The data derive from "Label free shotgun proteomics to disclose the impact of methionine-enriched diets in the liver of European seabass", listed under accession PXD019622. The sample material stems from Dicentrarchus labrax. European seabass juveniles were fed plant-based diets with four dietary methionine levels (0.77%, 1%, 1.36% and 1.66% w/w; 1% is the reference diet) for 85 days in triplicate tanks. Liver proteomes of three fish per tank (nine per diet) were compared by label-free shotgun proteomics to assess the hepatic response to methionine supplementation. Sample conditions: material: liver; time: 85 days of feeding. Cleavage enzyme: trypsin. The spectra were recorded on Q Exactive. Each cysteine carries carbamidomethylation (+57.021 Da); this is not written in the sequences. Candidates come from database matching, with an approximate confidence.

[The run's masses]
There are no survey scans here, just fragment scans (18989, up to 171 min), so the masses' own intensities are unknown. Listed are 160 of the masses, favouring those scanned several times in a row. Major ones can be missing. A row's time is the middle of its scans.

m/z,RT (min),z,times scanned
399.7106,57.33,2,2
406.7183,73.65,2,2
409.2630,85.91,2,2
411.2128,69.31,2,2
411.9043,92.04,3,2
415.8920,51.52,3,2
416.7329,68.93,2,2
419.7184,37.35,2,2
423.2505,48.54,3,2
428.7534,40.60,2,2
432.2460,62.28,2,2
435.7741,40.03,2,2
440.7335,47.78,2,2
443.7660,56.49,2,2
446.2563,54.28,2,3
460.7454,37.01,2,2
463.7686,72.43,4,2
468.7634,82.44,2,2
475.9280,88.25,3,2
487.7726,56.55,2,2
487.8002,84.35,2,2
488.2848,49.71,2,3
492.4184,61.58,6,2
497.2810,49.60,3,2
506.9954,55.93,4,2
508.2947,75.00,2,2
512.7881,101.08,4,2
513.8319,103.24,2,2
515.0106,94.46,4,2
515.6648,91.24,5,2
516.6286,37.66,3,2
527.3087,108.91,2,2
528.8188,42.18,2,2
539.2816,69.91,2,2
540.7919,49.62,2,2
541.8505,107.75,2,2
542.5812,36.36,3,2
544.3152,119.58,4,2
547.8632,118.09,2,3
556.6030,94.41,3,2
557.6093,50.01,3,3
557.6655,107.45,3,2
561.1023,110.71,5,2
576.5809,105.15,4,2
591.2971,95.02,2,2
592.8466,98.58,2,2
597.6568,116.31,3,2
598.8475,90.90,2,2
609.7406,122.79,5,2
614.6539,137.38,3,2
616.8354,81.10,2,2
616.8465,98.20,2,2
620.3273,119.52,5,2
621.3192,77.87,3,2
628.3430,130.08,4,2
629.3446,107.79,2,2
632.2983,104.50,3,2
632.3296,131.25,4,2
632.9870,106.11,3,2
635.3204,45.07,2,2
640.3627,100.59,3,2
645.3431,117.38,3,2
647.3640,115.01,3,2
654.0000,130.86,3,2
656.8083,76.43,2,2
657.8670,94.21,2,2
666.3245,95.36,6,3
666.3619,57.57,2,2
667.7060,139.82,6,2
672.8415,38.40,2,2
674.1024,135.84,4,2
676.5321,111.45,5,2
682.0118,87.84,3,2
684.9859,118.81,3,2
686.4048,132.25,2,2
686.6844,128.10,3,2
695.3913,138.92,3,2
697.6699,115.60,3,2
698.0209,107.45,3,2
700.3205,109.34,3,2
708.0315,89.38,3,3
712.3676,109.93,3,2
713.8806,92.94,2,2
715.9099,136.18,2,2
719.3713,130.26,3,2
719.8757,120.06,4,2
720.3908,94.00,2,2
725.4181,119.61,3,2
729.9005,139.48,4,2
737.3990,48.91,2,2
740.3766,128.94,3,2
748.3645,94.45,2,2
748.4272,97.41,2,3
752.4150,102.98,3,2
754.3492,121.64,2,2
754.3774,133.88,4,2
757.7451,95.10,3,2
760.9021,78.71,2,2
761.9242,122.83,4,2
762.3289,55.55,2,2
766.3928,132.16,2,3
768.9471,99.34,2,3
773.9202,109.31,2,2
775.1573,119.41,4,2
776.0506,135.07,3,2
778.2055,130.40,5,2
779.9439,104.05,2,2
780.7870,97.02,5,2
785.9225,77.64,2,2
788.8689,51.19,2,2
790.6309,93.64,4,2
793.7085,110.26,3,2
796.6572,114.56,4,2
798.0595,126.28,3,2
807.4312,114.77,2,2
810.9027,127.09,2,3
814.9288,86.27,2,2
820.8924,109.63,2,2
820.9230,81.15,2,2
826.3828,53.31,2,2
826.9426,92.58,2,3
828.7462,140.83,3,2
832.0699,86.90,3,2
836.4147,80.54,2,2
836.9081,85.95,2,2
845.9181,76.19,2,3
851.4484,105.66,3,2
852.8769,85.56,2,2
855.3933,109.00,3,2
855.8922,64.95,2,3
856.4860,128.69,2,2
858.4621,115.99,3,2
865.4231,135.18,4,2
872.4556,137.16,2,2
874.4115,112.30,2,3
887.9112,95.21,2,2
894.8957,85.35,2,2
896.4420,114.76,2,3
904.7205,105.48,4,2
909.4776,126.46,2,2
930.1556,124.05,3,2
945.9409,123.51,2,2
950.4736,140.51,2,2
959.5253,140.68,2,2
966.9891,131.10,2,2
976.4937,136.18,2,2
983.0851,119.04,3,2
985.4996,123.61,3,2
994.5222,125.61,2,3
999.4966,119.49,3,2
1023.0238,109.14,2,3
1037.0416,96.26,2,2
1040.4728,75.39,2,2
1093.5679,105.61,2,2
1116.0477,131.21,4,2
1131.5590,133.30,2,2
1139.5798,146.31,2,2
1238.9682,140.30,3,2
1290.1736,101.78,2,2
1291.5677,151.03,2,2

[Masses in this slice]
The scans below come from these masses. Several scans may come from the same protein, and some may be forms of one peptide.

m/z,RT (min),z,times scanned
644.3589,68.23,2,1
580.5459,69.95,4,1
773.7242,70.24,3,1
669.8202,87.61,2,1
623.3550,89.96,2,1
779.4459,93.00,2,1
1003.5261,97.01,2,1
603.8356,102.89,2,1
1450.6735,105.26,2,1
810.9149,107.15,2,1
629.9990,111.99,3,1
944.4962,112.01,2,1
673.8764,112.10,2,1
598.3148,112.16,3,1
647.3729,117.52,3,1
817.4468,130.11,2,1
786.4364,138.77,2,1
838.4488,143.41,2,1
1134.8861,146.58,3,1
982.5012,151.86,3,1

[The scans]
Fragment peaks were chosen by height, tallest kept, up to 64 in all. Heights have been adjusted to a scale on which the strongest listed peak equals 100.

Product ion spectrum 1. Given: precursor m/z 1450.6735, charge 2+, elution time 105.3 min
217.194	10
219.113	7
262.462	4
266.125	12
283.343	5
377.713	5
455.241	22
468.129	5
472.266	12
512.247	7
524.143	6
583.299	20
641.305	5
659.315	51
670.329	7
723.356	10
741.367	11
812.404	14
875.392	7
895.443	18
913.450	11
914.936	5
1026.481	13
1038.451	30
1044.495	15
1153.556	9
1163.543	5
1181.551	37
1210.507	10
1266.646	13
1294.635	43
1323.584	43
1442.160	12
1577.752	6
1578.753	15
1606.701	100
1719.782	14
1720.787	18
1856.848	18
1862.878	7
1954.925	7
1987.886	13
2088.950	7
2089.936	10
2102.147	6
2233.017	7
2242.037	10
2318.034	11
Possible identities:
  AFVHQSAATMHLPADIGDYTDFYSSR | 99%
From: Fumarylacetoacetase (fah, A0A8C4GL82)
Assignments: 512.247 = y4 | 659.315 = y5 | 875.392 = y7 | 1038.451 = y8 | 1210.507 = y10 | 1323.584 = y11 | 1606.701 = y14 | 1719.782 = y15 | 1856.848 = y16 | 1987.886 = y17 | 2088.950 = y18 | 2318.034 = y21 | 219.113 = b2 | 455.241 = b4 | 583.299 = b5 | 670.329 = b6 | 741.367 = b7 | 812.404 = b8 | 913.450 = b9 | 1044.495 = b10 | 1181.551 = b11 | 1294.635 = b12 | 1577.752 = b15 | 1862.878 = b18 | 2242.037 = b21 | 641.305 = y5-H2O | 723.356 = b7-H2O | 895.443 = b9-H2O | 1026.481 = b10-H2O | 1163.543 = b11-H2O | 1153.556 = a11 | 1266.646 = a12 | 1442.160 = parent-NH3++ | 266.125 = HQ internal | 1720.787 = y15 iso1 | 2089.936 = y18 iso1

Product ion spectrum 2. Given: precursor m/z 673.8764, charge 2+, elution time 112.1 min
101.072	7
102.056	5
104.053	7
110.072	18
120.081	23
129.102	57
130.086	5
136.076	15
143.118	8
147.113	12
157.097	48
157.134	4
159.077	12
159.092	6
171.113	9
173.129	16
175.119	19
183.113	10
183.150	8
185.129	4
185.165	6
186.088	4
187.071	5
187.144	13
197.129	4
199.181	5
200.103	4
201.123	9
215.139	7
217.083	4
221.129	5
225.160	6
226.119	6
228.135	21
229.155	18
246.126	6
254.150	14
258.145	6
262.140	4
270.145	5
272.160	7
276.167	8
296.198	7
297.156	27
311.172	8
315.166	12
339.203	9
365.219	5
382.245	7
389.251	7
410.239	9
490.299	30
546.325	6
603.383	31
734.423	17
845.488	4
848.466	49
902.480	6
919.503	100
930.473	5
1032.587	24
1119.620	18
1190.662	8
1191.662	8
Possible identities:
  GVASIANMLTITR | 99%
From: Acyl-CoA dehydrogenase family member 11 (A0A8C4HCT3)
Assignments: 175.119 = y1 | 276.167 = y2 | 389.251 = y3 | 490.299 = y4 | 603.383 = y5 | 734.423 = y6 | 848.466 = y7 | 919.503 = y8 | 1032.587 = y9 | 1119.620 = y10 | 1190.662 = y11 | 157.097 = b2 | 228.135 = b3 | 315.166 = b4 | 902.480 = y8-NH3 | 297.156 = b4-H2O | 410.239 = b5-H2O | 129.102 = a2 | 143.118 = VA-CO internal | 157.134 = IA-CO internal | 159.077 = AS internal | 171.113 = VA internal | 173.129 = SI-CO internal | 183.113 = SI-H2O internal | 185.129 = IA internal | 186.088 = AN internal | 187.144 = LT-CO internal | 197.129 = LT-H2O internal | 201.123 = SI internal | 215.139 = LT internal | 254.150 = ASI-H2O internal | 258.145 = VAS internal | 272.160 = ASI internal | 104.053 = M immonium | 1191.662 = y11 iso1

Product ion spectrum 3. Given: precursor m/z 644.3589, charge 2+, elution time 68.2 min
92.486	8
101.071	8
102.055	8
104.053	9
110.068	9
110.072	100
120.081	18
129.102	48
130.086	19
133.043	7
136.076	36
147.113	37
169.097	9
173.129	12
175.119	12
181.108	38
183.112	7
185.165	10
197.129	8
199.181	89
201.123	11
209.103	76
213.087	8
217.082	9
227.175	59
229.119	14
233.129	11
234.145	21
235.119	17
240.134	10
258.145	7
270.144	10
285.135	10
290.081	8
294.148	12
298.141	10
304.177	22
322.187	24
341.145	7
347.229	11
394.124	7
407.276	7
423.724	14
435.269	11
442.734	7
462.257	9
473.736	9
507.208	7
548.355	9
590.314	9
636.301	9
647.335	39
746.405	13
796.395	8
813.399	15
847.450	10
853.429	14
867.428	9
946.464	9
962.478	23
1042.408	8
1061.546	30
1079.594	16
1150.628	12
Possible identities:
  ILVDTVGTDNLK | 99%
From: Pumilio homolog 3 (pum3, A0A8C4ILR7)
Assignments: 147.113 = y1 | 590.314 = y5 | 647.335 = y6 | 746.405 = y7 | 847.450 = y8 | 962.478 = y9 | 1061.546 = y10 | 227.175 = b2 | 129.102 = y1-H2O | 130.086 = y1-NH3 | 199.181 = a2 | 240.134 = TVG-H2O internal | 258.145 = TVG internal

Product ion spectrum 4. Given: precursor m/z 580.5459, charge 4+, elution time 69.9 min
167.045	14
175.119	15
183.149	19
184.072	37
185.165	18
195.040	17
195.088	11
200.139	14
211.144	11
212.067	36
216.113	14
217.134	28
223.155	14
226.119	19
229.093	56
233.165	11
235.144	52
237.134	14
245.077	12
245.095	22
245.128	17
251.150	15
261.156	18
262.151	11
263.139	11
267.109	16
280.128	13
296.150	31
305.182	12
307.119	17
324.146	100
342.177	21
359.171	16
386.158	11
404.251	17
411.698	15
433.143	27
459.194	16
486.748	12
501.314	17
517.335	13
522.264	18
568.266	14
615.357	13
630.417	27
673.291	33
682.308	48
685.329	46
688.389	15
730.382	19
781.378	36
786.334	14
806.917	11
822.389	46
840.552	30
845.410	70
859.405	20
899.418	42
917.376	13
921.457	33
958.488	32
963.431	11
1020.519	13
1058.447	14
Possible identities:
  NNLVEHHIQDVVVHYNFNK | 99%
From: Dolichyl-diphosphooligosaccharide--protein glycosyltransferase subunit 1 (rpn1, A0A8C4HS16)
Assignments: 261.156 = y2 | 522.264 = y4 | 685.329 = y5 | 822.389 = y6 | 411.698 = y6++ | 921.457 = y7 | 1020.519 = y8 | 806.917 = y13++ | 229.093 = b2 | 342.177 = b3 | 212.067 = b2-NH3

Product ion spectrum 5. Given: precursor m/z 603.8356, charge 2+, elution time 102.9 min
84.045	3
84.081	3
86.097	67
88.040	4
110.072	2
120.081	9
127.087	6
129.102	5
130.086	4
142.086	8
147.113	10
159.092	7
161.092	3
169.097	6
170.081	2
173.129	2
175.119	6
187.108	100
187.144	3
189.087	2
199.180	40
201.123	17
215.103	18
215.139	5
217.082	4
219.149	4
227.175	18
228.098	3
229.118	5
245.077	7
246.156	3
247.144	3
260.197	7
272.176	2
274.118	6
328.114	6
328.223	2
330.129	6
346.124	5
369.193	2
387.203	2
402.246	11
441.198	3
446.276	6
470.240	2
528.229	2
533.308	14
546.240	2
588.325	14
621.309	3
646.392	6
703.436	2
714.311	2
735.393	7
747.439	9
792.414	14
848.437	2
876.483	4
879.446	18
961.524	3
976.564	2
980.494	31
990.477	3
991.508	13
Possible identities:
  LLTSGFWGVAR | 99%
From: 7-dehydrocholesterol reductase (dhcr7, A0A8C4EA42)
Assignments: 175.119 = y1 | 246.156 = y2 | 402.246 = y4 | 588.325 = y5 | 735.393 = y6 | 792.414 = y7 | 879.446 = y8 | 980.494 = y9 | 227.175 = b2 | 328.223 = b3 | 199.180 = a2 | 161.092 = TS-CO internal | 187.144 = LT-CO internal | 189.087 = TS internal | 215.139 = LT internal | 86.097 = L/I immonium | 120.081 = F immonium | 159.092 = W immonium
Probable co-eluting peptide: DVDETISWIK (2+), giving 147.113 = y1 | 215.103 = b2 | 260.197 = y2 | 330.129 = b3 | 446.276 = y3 | 533.308 = y4 | 646.392 = y5 | 747.439 = y6 | 876.483 = y7 | 991.508 = y8

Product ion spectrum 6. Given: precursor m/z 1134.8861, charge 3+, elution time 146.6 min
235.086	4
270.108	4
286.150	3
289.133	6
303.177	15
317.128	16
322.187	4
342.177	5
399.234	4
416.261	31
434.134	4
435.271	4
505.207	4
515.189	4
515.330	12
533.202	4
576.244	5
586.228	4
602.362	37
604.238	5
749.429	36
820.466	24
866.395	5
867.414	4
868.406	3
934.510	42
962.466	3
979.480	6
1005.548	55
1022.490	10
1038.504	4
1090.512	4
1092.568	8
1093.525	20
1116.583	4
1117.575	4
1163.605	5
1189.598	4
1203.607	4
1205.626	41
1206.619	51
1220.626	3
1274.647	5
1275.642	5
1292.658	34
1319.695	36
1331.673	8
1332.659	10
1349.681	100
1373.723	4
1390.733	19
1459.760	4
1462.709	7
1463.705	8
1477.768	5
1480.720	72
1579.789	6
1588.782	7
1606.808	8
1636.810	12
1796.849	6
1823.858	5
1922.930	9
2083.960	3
Possible identities:
  VQNTDDLVHALIASECGVMGSAEANAFSVLQR | 99%
From: Ubiquinol-cytochrome c reductase core protein 2a (LOC127356605, A0A8C4GW69)
Assignments: 303.177 = y2 | 416.261 = y3 | 515.330 = y4 | 602.362 = y5 | 749.429 = y6 | 820.466 = y7 | 934.510 = y8 | 1005.548 = y9 | 1205.626 = y11 | 1292.658 = y12 | 1349.681 = y13 | 1480.720 = y14 | 1579.789 = y15 | 1636.810 = y16 | 1796.849 = y17 | 2083.960 = y20 | 342.177 = b3 | 1022.490 = b9 | 1093.525 = b10 | 1206.619 = b11 | 1319.695 = b12 | 1390.733 = b13 | 1477.768 = b14 | 1606.808 = b15 | 1823.858 = b17 | 1922.930 = b18 | 286.150 = y2-NH3 | 399.234 = y3-NH3 | 1116.583 = y10-H2O | 1274.647 = y12-H2O | 1275.642 = y12-NH3 | 1331.673 = y13-H2O | 1332.659 = y13-NH3 | 1462.709 = y14-H2O | 1463.705 = y14-NH3 | 867.414 = b8-H2O | 868.406 = b8-NH3 | 1459.760 = b14-H2O | 1588.782 = b15-H2O | 1090.512 = b21-H2O++ | 317.128 = CGV internal | 322.187 = HAL internal | 434.134 = SECG internal | 435.271 = HALI internal

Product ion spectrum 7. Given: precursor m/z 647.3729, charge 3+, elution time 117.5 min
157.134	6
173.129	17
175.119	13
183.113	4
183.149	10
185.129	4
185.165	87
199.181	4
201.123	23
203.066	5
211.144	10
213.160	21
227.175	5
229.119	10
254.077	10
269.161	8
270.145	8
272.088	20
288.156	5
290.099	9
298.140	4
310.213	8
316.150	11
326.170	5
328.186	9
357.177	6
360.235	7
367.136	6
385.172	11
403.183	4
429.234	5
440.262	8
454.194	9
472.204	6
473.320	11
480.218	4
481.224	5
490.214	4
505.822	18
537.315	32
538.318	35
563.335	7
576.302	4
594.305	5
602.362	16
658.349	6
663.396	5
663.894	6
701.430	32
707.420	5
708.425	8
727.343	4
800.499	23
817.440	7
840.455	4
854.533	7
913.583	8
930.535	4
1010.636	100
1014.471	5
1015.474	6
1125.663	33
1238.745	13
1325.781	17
Possible identities:
  VIDSSLSLDPLVVELGKR | 99%
From: peptidylprolyl isomerase (fkbp11, A0A8P4GKI8)
Assignments: 175.119 = y1 | 360.235 = y3 | 473.320 = y4 | 602.362 = y5 | 701.430 = y6 | 800.499 = y7 | 913.583 = y8 | 1010.636 = y9 | 505.822 = y9++ | 1125.663 = y10 | 563.335 = y10++ | 1238.745 = y11 | 1325.781 = y12 | 663.396 = y12++ | 213.160 = b2 | 328.186 = b3 | 185.165 = a2 | 173.129 = SL-CO internal | 183.113 = SL-H2O internal | 183.149 = PL-CO internal | 201.123 = SL internal | 203.066 = DS internal | 211.144 = PL internal | 229.119 = ID internal | 270.145 = SSL-H2O internal | 272.088 = DSS-H2O internal | 288.156 = SSL internal | 290.099 = DSS internal | 298.140 = IDS-H2O internal | 310.213 = PLV internal | 316.150 = IDS internal | 326.170 = LDP internal | 403.183 = IDSS internal | 429.234 = LSLD internal | 663.894 = y12++ iso1

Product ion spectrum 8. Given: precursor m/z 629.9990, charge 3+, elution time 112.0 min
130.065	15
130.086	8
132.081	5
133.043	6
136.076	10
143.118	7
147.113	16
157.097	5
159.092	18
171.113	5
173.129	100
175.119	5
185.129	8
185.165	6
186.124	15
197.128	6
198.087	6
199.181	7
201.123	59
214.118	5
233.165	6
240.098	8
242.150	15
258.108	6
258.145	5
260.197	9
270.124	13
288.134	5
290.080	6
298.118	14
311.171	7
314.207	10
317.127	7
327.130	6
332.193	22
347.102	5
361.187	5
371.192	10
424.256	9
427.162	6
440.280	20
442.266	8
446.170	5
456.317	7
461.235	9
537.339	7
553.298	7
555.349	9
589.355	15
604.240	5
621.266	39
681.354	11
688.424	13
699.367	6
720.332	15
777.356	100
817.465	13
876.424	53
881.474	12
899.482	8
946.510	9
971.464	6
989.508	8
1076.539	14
Possible identities:
  TVIAGLEQSLVGVCEGQK | 99%
From: peptidylprolyl isomerase (fkbp11, A0A8P4GKI8)
Assignments: 147.113 = y1 | 332.193 = y3 | 461.235 = y4 | 621.266 = y5 | 720.332 = y6 | 777.356 = y7 | 876.424 = y8 | 989.508 = y9 | 1076.539 = y10 | 201.123 = b2 | 314.207 = b3 | 442.266 = b5 | 555.349 = b6 | 899.482 = b9 | 130.086 = y1-NH3 | 258.145 = y2-NH3 | 604.240 = y5-NH3 | 424.256 = b5-H2O | 537.339 = b6-H2O | 881.474 = b9-H2O | 173.129 = a2 | 143.118 = GL-CO internal | 157.097 = VG internal | 171.113 = GL internal | 185.129 = IA internal | 240.098 = EQ-H2O internal | 242.150 = IAG internal | 258.108 = EQ internal | 290.080 = CE internal | 317.127 = GVC internal | 347.102 = CEG internal | 371.192 = LEQ internal | 446.170 = GVCE internal | 133.043 = C(cam) immonium

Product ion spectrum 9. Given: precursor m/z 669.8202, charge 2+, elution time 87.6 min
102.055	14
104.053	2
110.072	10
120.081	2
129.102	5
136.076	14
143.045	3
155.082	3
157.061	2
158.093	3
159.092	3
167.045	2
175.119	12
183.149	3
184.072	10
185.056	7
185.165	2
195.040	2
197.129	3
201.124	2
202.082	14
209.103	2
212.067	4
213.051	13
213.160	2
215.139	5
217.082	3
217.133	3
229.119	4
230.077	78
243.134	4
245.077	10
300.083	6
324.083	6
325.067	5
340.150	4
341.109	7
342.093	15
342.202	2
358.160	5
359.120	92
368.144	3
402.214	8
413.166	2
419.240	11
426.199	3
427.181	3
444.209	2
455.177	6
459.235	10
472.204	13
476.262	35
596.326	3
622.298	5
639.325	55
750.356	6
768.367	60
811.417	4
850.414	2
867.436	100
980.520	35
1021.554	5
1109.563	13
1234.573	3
Possible identities:
  NDEIVEYGPFR | 99%
From: Dolichyl-diphosphooligosaccharide--protein glycosyltransferase subunit 1 (rpn1, A0A8C4HS16)
Assignments: 175.119 = y1 | 419.240 = y3 | 476.262 = y4 | 639.325 = y5 | 768.367 = y6 | 867.436 = y7 | 980.520 = y8 | 1109.563 = y9 | 230.077 = b2 | 359.120 = b3 | 472.204 = b4 | 158.093 = y1-NH3 | 402.214 = y3-NH3 | 459.235 = y4-NH3 | 622.298 = y5-NH3 | 750.356 = y6-H2O | 850.414 = y7-NH3 | 212.067 = b2-H2O | 213.051 = b2-NH3 | 341.109 = b3-H2O | 342.093 = b3-NH3 | 455.177 = b4-NH3 | 202.082 = a2 | 444.209 = a4 | 155.082 = GP internal | 185.165 = IV-CO internal | 201.124 = VE-CO internal | 213.160 = IV internal | 215.139 = EI-CO internal | 217.082 = DE-CO internal | 229.119 = VE internal | 243.134 = EI internal | 245.077 = DE internal | 340.150 = DEI-H2O internal | 342.202 = EIV internal | 358.160 = DEI internal | 102.055 = E immonium | 120.081 = F immonium | 136.076 = Y immonium

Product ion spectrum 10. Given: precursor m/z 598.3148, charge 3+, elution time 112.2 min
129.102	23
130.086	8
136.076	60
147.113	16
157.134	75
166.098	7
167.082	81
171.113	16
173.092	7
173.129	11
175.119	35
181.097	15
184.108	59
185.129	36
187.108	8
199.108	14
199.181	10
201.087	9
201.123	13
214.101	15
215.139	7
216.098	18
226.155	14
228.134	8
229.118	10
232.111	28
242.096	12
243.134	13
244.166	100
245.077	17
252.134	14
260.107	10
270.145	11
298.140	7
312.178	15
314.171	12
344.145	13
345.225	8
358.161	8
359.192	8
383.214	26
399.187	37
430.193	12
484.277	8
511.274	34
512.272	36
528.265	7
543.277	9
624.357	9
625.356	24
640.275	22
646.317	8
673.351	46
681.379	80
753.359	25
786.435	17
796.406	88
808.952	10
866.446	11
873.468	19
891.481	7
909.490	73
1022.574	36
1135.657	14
Possible identities:
  QMPTAELLLDGLQAHR | 99%
From: Acyl-CoA dehydrogenase family member 11 (A0A8C4HCT3)
Assignments: 175.119 = y1 | 312.178 = y2 | 383.214 = y3 | 511.274 = y4 | 624.357 = y5 | 681.379 = y6 | 796.406 = y7 | 909.490 = y8 | 1022.574 = y9 | 1135.657 = y10 | 260.107 = b2 | 891.481 = y8-H2O | 242.096 = b2-H2O | 640.275 = b6-H2O | 753.359 = b7-H2O | 866.446 = b8-H2O | 232.111 = a2 | 252.134 = PTA-H2O internal | 270.145 = PTA internal | 314.171 = AEL internal | 399.187 = PTAE internal | 512.272 = PTAEL internal | 625.356 = PTAELL internal

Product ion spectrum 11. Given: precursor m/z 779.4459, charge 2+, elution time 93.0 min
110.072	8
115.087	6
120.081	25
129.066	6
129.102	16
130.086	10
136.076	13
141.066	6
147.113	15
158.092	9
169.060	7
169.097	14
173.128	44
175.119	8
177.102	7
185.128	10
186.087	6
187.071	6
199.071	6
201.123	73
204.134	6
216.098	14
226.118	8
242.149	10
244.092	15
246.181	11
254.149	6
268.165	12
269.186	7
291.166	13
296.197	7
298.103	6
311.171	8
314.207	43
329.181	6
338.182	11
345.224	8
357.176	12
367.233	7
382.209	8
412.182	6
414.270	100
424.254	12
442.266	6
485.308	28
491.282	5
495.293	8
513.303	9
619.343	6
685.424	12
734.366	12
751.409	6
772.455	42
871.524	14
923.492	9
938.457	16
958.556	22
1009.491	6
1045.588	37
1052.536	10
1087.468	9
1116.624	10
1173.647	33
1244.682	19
Possible identities:
  SLLAGASSVSSLAPAVK | 99%
From: Acyl-CoA dehydrogenase family member 11 (A0A8C4HCT3)
Assignments: 147.113 = y1 | 246.181 = y2 | 414.270 = y4 | 485.308 = y5 | 685.424 = y7 | 772.455 = y8 | 871.524 = y9 | 958.556 = y10 | 1045.588 = y11 | 1116.624 = y12 | 1173.647 = y13 | 1244.682 = y14 | 201.123 = b2 | 314.207 = b3 | 442.266 = b5 | 513.303 = b6 | 129.102 = y1-H2O | 130.086 = y1-NH3 | 296.197 = b3-H2O | 367.233 = b4-H2O | 424.254 = b5-H2O | 495.293 = b6-H2O | 173.128 = a2 | 129.066 = AG internal | 169.097 = AP internal | 185.128 = LA internal | 216.098 = GAS internal | 242.149 = LAG internal | 268.165 = PAV internal

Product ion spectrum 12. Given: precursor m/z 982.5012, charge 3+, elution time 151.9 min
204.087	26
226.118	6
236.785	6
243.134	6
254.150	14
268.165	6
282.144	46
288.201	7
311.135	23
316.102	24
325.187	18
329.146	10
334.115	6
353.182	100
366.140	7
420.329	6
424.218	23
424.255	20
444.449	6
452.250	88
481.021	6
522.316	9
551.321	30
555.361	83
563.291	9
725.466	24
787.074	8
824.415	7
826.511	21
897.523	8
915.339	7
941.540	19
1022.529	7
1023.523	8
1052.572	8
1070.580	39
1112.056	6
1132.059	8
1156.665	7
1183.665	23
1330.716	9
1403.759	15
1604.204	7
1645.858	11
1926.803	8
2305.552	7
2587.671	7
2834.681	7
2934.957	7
Possible identities:
  (pyro)-QAVAVVSEGLESFGGQGYIEDTGLPGLLR | 99%
From: Acyl-CoA dehydrogenase family member 11 (A0A8C4HCT3)
Assignments: 288.201 = y2 | 555.361 = y5 | 725.466 = y7 | 826.511 = y8 | 941.540 = y9 | 1070.580 = y10 | 1183.665 = y11 | 1403.759 = y13 | 1645.858 = y16 | 282.144 = b3 | 353.182 = b4 | 452.250 = b5 | 551.321 = b6 | 824.415 = b9 | 1052.572 = y10-H2O | 254.150 = a3 | 325.187 = a4 | 424.255 = a5 | 243.134 = LE internal | 268.165 = GLP internal

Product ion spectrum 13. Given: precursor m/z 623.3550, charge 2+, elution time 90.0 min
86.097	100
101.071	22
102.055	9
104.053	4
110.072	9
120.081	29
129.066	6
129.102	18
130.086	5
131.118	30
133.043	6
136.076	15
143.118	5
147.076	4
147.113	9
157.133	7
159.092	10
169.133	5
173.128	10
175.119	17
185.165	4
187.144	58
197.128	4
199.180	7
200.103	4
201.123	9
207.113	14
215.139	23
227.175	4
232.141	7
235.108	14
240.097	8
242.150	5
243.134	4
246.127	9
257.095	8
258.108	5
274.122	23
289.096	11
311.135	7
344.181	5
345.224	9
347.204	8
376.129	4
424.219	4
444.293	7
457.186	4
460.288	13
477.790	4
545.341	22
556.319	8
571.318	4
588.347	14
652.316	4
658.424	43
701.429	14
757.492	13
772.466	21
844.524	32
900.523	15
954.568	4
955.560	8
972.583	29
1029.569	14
Possible identities:
  LCQSVLTVLGR | 99%
From: Synembryn (A0A8C4IFH0)
Assignments: 175.119 = y1 | 232.141 = y2 | 345.224 = y3 | 444.293 = y4 | 545.341 = y5 | 658.424 = y6 | 757.492 = y7 | 844.524 = y8 | 972.583 = y9 | 274.122 = b2 | 954.568 = y9-H2O | 955.560 = y9-NH3 | 477.790 = y9-H2O++ | 246.127 = a2 | 376.129 = CQS internal | 86.097 = L/I immonium | 101.071 = Q immonium | 133.043 = C(cam) immonium

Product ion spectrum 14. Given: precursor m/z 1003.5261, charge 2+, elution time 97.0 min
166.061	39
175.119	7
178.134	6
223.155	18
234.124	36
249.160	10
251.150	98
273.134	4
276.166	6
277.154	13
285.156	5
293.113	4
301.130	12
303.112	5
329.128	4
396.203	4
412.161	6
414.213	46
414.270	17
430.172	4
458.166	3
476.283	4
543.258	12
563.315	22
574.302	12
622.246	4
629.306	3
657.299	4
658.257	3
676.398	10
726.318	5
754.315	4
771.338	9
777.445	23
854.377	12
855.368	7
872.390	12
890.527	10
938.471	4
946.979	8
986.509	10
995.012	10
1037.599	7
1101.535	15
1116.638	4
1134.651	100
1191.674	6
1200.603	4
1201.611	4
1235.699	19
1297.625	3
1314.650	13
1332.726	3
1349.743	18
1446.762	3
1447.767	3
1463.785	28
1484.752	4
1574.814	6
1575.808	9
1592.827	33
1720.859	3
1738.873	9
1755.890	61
Possible identities:
  IHYENNTPFLTISSITR | 90%
From: Dolichyl-diphosphooligosaccharide--protein glycosyltransferase subunit 1 (rpn1, A0A8C4HS16)
Assignments: 175.119 = y1 | 276.166 = y2 | 476.283 = y4 | 563.315 = y5 | 676.398 = y6 | 777.445 = y7 | 890.527 = y8 | 1037.599 = y9 | 1134.651 = y10 | 1235.699 = y11 | 1349.743 = y12 | 1463.785 = y13 | 1592.827 = y14 | 1755.890 = y15 | 946.979 = y16++ | 251.150 = b2 | 414.213 = b3 | 543.258 = b4 | 657.299 = b5 | 771.338 = b6 | 872.390 = b7 | 1116.638 = y10-H2O | 1332.726 = y12-NH3 | 1446.762 = y13-NH3 | 1574.814 = y14-H2O | 1575.808 = y14-NH3 | 1738.873 = y15-NH3 | 938.471 = y16-NH3++ | 396.203 = b3-H2O | 754.315 = b6-NH3 | 854.377 = b7-H2O | 855.368 = b7-NH3 | 223.155 = a2 | 629.306 = a5 | 995.012 = parent-NH3++ | 273.134 = HY-CO internal | 293.113 = YE internal | 301.130 = HY internal | 412.161 = HYE-H2O internal | 430.172 = HYE internal | 1447.767 = y13-NH3 iso1
Probable co-eluting peptide: IYMNGINVDANNICPAVK (2+), giving 277.154 = b2 | 414.270 = y4 | 574.302 = y5 | 986.509 = y9 | 1101.535 = y10 | 1200.603 = y11 | 1314.650 = y12 | 1484.752 = y14

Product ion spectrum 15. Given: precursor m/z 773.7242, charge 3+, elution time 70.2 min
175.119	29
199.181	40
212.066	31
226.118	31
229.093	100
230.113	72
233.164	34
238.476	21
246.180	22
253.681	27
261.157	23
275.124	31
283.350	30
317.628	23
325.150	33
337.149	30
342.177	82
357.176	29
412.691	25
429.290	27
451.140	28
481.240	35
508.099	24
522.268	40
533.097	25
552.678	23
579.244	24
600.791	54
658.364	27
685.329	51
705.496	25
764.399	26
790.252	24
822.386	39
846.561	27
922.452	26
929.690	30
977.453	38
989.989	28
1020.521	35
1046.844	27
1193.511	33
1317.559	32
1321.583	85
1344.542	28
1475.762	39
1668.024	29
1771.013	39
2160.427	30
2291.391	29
Same neutral mass as scan 4, at another charge and at about the same time. The peaks in common include that scan's b2, b3, y2, y4, y5, y6 and y8.
Possible identities:
  NNLVEHHIQDVVVHYNFNK | 99%
From: Dolichyl-diphosphooligosaccharide--protein glycosyltransferase subunit 1 (rpn1, A0A8C4HS16)
Assignments: 261.157 = y2 | 522.268 = y4 | 685.329 = y5 | 822.386 = y6 | 1020.521 = y8 | 1475.762 = y12 | 229.093 = b2 | 342.177 = b3 | 600.791 = b10++ | 212.066 = b2-NH3 | 325.150 = b3-NH3 | 357.176 = IQD internal

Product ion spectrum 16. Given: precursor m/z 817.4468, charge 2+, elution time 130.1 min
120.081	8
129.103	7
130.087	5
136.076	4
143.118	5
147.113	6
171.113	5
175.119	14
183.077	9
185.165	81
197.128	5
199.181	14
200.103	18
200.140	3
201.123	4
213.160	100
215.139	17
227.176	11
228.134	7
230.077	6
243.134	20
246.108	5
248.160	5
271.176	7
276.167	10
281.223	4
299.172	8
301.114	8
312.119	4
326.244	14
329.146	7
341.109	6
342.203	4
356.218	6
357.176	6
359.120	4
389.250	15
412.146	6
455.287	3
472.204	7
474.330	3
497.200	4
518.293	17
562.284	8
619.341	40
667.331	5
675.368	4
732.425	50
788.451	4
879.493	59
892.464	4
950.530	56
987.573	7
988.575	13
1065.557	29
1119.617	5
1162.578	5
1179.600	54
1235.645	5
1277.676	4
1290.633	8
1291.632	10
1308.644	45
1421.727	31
Possible identities:
  VLLENDAFLTELTR | 99%
From: Signal recognition particle 14 kDa protein (srp14, A0A8P4K172)
Assignments: 175.119 = y1 | 276.167 = y2 | 389.250 = y3 | 518.293 = y4 | 619.341 = y5 | 732.425 = y6 | 879.493 = y7 | 950.530 = y8 | 1065.557 = y9 | 1179.600 = y10 | 1308.644 = y11 | 1421.727 = y12 | 213.160 = b2 | 326.244 = b3 | 455.287 = b4 | 1162.578 = y10-NH3 | 1290.633 = y11-H2O | 667.331 = b6-NH3 | 185.165 = a2 | 197.128 = LT-H2O internal | 199.181 = LL-CO internal | 215.139 = LT internal | 227.176 = LL internal | 230.077 = ND internal | 243.134 = LE internal | 301.114 = NDA internal | 341.109 = END-H2O internal | 356.218 = LLE internal | 357.176 = LEN internal | 359.120 = END internal | 472.204 = LEND internal | 120.081 = F immonium | 1291.632 = y11-H2O iso1

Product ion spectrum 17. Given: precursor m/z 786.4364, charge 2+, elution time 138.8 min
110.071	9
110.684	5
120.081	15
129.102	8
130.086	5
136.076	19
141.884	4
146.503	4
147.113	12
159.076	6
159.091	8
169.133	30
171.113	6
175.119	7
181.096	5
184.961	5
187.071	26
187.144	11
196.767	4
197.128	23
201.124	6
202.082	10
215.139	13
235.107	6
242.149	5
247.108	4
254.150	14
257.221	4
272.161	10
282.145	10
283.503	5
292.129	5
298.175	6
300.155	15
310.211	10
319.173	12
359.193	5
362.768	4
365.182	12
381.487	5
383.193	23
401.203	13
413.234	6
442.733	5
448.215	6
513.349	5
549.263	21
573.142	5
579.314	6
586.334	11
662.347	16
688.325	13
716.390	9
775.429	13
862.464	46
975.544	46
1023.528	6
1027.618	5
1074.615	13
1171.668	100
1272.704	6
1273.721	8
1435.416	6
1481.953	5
Possible identities:
  EGLTPVLSLLTEGSR | 99%
From: Synembryn (A0A8C4IFH0)
Assignments: 175.119 = y1 | 319.173 = y3 | 448.215 = y4 | 549.263 = y5 | 662.347 = y6 | 775.429 = y7 | 862.464 = y8 | 975.544 = y9 | 1074.615 = y10 | 1171.668 = y11 | 586.334 = y11++ | 1272.704 = y12 | 187.071 = b2 | 300.155 = b3 | 401.203 = b4 | 282.145 = b3-H2O | 383.193 = b4-H2O | 579.314 = b6-H2O | 159.076 = a2 | 272.161 = a3 | 169.133 = PV-CO internal | 171.113 = GL internal | 187.144 = LT-CO internal | 197.128 = PV internal | 201.124 = LS internal | 215.139 = LT internal | 298.175 = TPV internal | 310.211 = PVL internal

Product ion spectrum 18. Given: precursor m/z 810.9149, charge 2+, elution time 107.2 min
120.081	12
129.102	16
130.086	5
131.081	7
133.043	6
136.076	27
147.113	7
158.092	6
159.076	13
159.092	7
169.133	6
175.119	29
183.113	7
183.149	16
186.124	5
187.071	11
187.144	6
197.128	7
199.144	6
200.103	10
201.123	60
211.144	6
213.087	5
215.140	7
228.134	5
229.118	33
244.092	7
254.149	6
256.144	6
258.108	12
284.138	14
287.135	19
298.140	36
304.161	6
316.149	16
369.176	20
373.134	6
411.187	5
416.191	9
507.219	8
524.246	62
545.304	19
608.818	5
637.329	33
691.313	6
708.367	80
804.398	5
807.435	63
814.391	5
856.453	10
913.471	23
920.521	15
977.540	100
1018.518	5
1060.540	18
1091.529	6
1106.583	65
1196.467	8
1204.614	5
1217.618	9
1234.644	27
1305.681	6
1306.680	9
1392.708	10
Possible identities:
  DLSAQEGLVAIGYER | 99%
From: Acyl-CoA dehydrogenase family member 11 (A0A8C4HCT3)
Assignments: 175.119 = y1 | 304.161 = y2 | 524.246 = y4 | 637.329 = y5 | 708.367 = y6 | 807.435 = y7 | 920.521 = y8 | 977.540 = y9 | 1106.583 = y10 | 1234.644 = y11 | 1305.681 = y12 | 1392.708 = y13 | 229.118 = b2 | 316.149 = b3 | 814.391 = b8 | 158.092 = y1-NH3 | 287.135 = y2-NH3 | 507.219 = y4-NH3 | 1217.618 = y11-NH3 | 608.818 = y11-H2O++ | 298.140 = b3-H2O | 369.176 = b4-H2O | 201.123 = a2 | 131.081 = SA-CO internal | 159.076 = SA internal | 187.071 = EG internal | 200.103 = AQ internal | 258.108 = QE internal | 136.076 = Y immonium | 1306.680 = y12 iso1

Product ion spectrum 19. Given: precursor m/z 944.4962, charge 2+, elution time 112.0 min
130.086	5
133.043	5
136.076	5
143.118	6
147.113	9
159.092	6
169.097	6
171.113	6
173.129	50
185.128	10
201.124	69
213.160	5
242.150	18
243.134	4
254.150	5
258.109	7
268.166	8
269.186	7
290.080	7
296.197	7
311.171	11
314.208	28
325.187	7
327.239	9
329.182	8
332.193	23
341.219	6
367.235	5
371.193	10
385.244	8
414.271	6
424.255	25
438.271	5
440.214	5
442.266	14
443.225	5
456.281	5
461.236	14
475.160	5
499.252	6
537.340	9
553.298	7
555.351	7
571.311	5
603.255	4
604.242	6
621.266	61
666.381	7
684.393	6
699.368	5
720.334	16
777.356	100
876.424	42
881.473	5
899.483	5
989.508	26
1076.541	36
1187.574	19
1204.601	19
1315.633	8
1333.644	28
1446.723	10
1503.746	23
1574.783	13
The same neutral mass as scan 8, in a different charge state and at about the same time. Shared peaks include scan 8's y3, y4, y5, y6, y7, y8, y9 and y10.
Possible identities:
  TVIAGLEQSLVGVCEGQK | 99%
From: peptidylprolyl isomerase (fkbp11, A0A8P4GKI8)
Assignments: 147.113 = y1 | 332.193 = y3 | 461.236 = y4 | 621.266 = y5 | 720.334 = y6 | 777.356 = y7 | 876.424 = y8 | 989.508 = y9 | 1076.541 = y10 | 1204.601 = y11 | 1333.644 = y12 | 1446.723 = y13 | 1503.746 = y14 | 1574.783 = y15 | 201.124 = b2 | 314.208 = b3 | 385.244 = b4 | 442.266 = b5 | 555.351 = b6 | 684.393 = b7 | 899.483 = b9 | 130.086 = y1-NH3 | 443.225 = y4-H2O | 603.255 = y5-H2O | 604.242 = y5-NH3 | 1187.574 = y11-NH3 | 1315.633 = y12-H2O | 296.197 = b3-H2O | 367.235 = b4-H2O | 424.255 = b5-H2O | 537.340 = b6-H2O | 666.381 = b7-H2O | 881.473 = b9-H2O | 173.129 = a2 | 414.271 = a5 | 143.118 = GL-CO internal | 171.113 = GL internal | 185.128 = IA internal | 213.160 = VI internal | 242.150 = IAG internal | 243.134 = LE internal | 258.109 = EQ internal | 290.080 = CE internal | 311.171 = QSL-H2O internal | 329.182 = QSL internal | 341.219 = VIAG internal | 371.193 = LEQ internal | 475.160 = CEGQ internal | 133.043 = C(cam) immonium

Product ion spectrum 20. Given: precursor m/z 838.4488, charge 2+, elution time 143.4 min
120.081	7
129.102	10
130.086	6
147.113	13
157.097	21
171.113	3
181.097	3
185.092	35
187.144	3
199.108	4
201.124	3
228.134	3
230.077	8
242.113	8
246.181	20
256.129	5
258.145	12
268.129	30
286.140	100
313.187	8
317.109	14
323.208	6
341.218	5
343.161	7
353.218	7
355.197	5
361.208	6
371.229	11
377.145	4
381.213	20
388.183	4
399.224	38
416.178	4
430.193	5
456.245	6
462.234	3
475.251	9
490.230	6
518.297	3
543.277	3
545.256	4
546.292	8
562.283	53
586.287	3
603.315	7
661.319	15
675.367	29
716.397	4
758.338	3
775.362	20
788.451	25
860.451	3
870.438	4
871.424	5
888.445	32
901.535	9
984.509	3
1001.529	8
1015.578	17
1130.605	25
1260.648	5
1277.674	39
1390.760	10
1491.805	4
Possible identities: no peptide assigned

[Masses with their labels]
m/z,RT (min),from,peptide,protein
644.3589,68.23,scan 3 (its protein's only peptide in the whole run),ILVDTVGTDNLK,pum3 (rests on one peptide)
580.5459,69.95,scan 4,NNLVEHHIQDVVVHYNFNK,rpn1
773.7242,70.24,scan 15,NNLVEHHIQDVVVHYNFNK,rpn1
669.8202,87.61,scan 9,NDEIVEYGPFR,rpn1
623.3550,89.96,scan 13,LCQSVLTVLGR,Synembryn (A0A8C4IFH0)
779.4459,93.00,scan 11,SLLAGASSVSSLAPAVK,Acyl-CoA dehydrogenase family member 11 (A0A8C4HCT3)
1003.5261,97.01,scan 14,IHYENNTPFLTISSITR,rpn1
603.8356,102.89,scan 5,LLTSGFWGVAR,dhcr7
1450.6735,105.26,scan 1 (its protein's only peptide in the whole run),AFVHQSAATMHLPADIGDYTDFYSSR,fah (rests on one peptide)
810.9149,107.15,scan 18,DLSAQEGLVAIGYER,Acyl-CoA dehydrogenase family member 11 (A0A8C4HCT3)
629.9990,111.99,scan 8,TVIAGLEQSLVGVCEGQK,fkbp11
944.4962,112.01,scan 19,TVIAGLEQSLVGVCEGQK,fkbp11
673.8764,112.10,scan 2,GVASIANMLTITR,Acyl-CoA dehydrogenase family member 11 (A0A8C4HCT3)
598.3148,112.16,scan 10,QMPTAELLLDGLQAHR,Acyl-CoA dehydrogenase family member 11 (A0A8C4HCT3)
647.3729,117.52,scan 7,VIDSSLSLDPLVVELGKR,fkbp11
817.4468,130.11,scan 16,VLLENDAFLTELTR,srp14
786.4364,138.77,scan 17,EGLTPVLSLLTEGSR,Synembryn (A0A8C4IFH0)
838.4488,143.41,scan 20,unknown,-
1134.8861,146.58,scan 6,VQNTDDLVHALIASECGVMGSAEANAFSVLQR,Ubiquinol-cytochrome c reductase core protein 2a (A0A8C4GW69)
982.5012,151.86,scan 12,(pyro)-QAVAVVSEGLESFGGQGYIEDTGLPGLLR,Acyl-CoA dehydrogenase family member 11 (A0A8C4HCT3)

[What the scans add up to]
- Scans 2, 10, 11, 12 and 18: 5 peptides of Acyl-CoA dehydrogenase family member 11 (A0A8C4HCT3). These scans cover residues 141-155, 317-332, 339-351, 444-472 and 512-528 of its 625 residues.
- Scans 4, 9, 14 and 15: 3 peptides of Dolichyl-diphosphooligosaccharide--protein glycosyltransferase subunit 1 (rpn1, A0A8C4HS16). These scans cover residues 191-201, 213-229 and 411-429 of its 604 residues.
- Scans 7, 8 and 19: 2 peptides of peptidylprolyl isomerase (fkbp11, A0A8P4GKI8). These scans cover residues 71-106 of its 196 residues.
- Scans 13 and 17: 2 peptides of Synembryn (A0A8C4IFH0). These scans cover residues 49-59 and 337-351 of its 533 residues.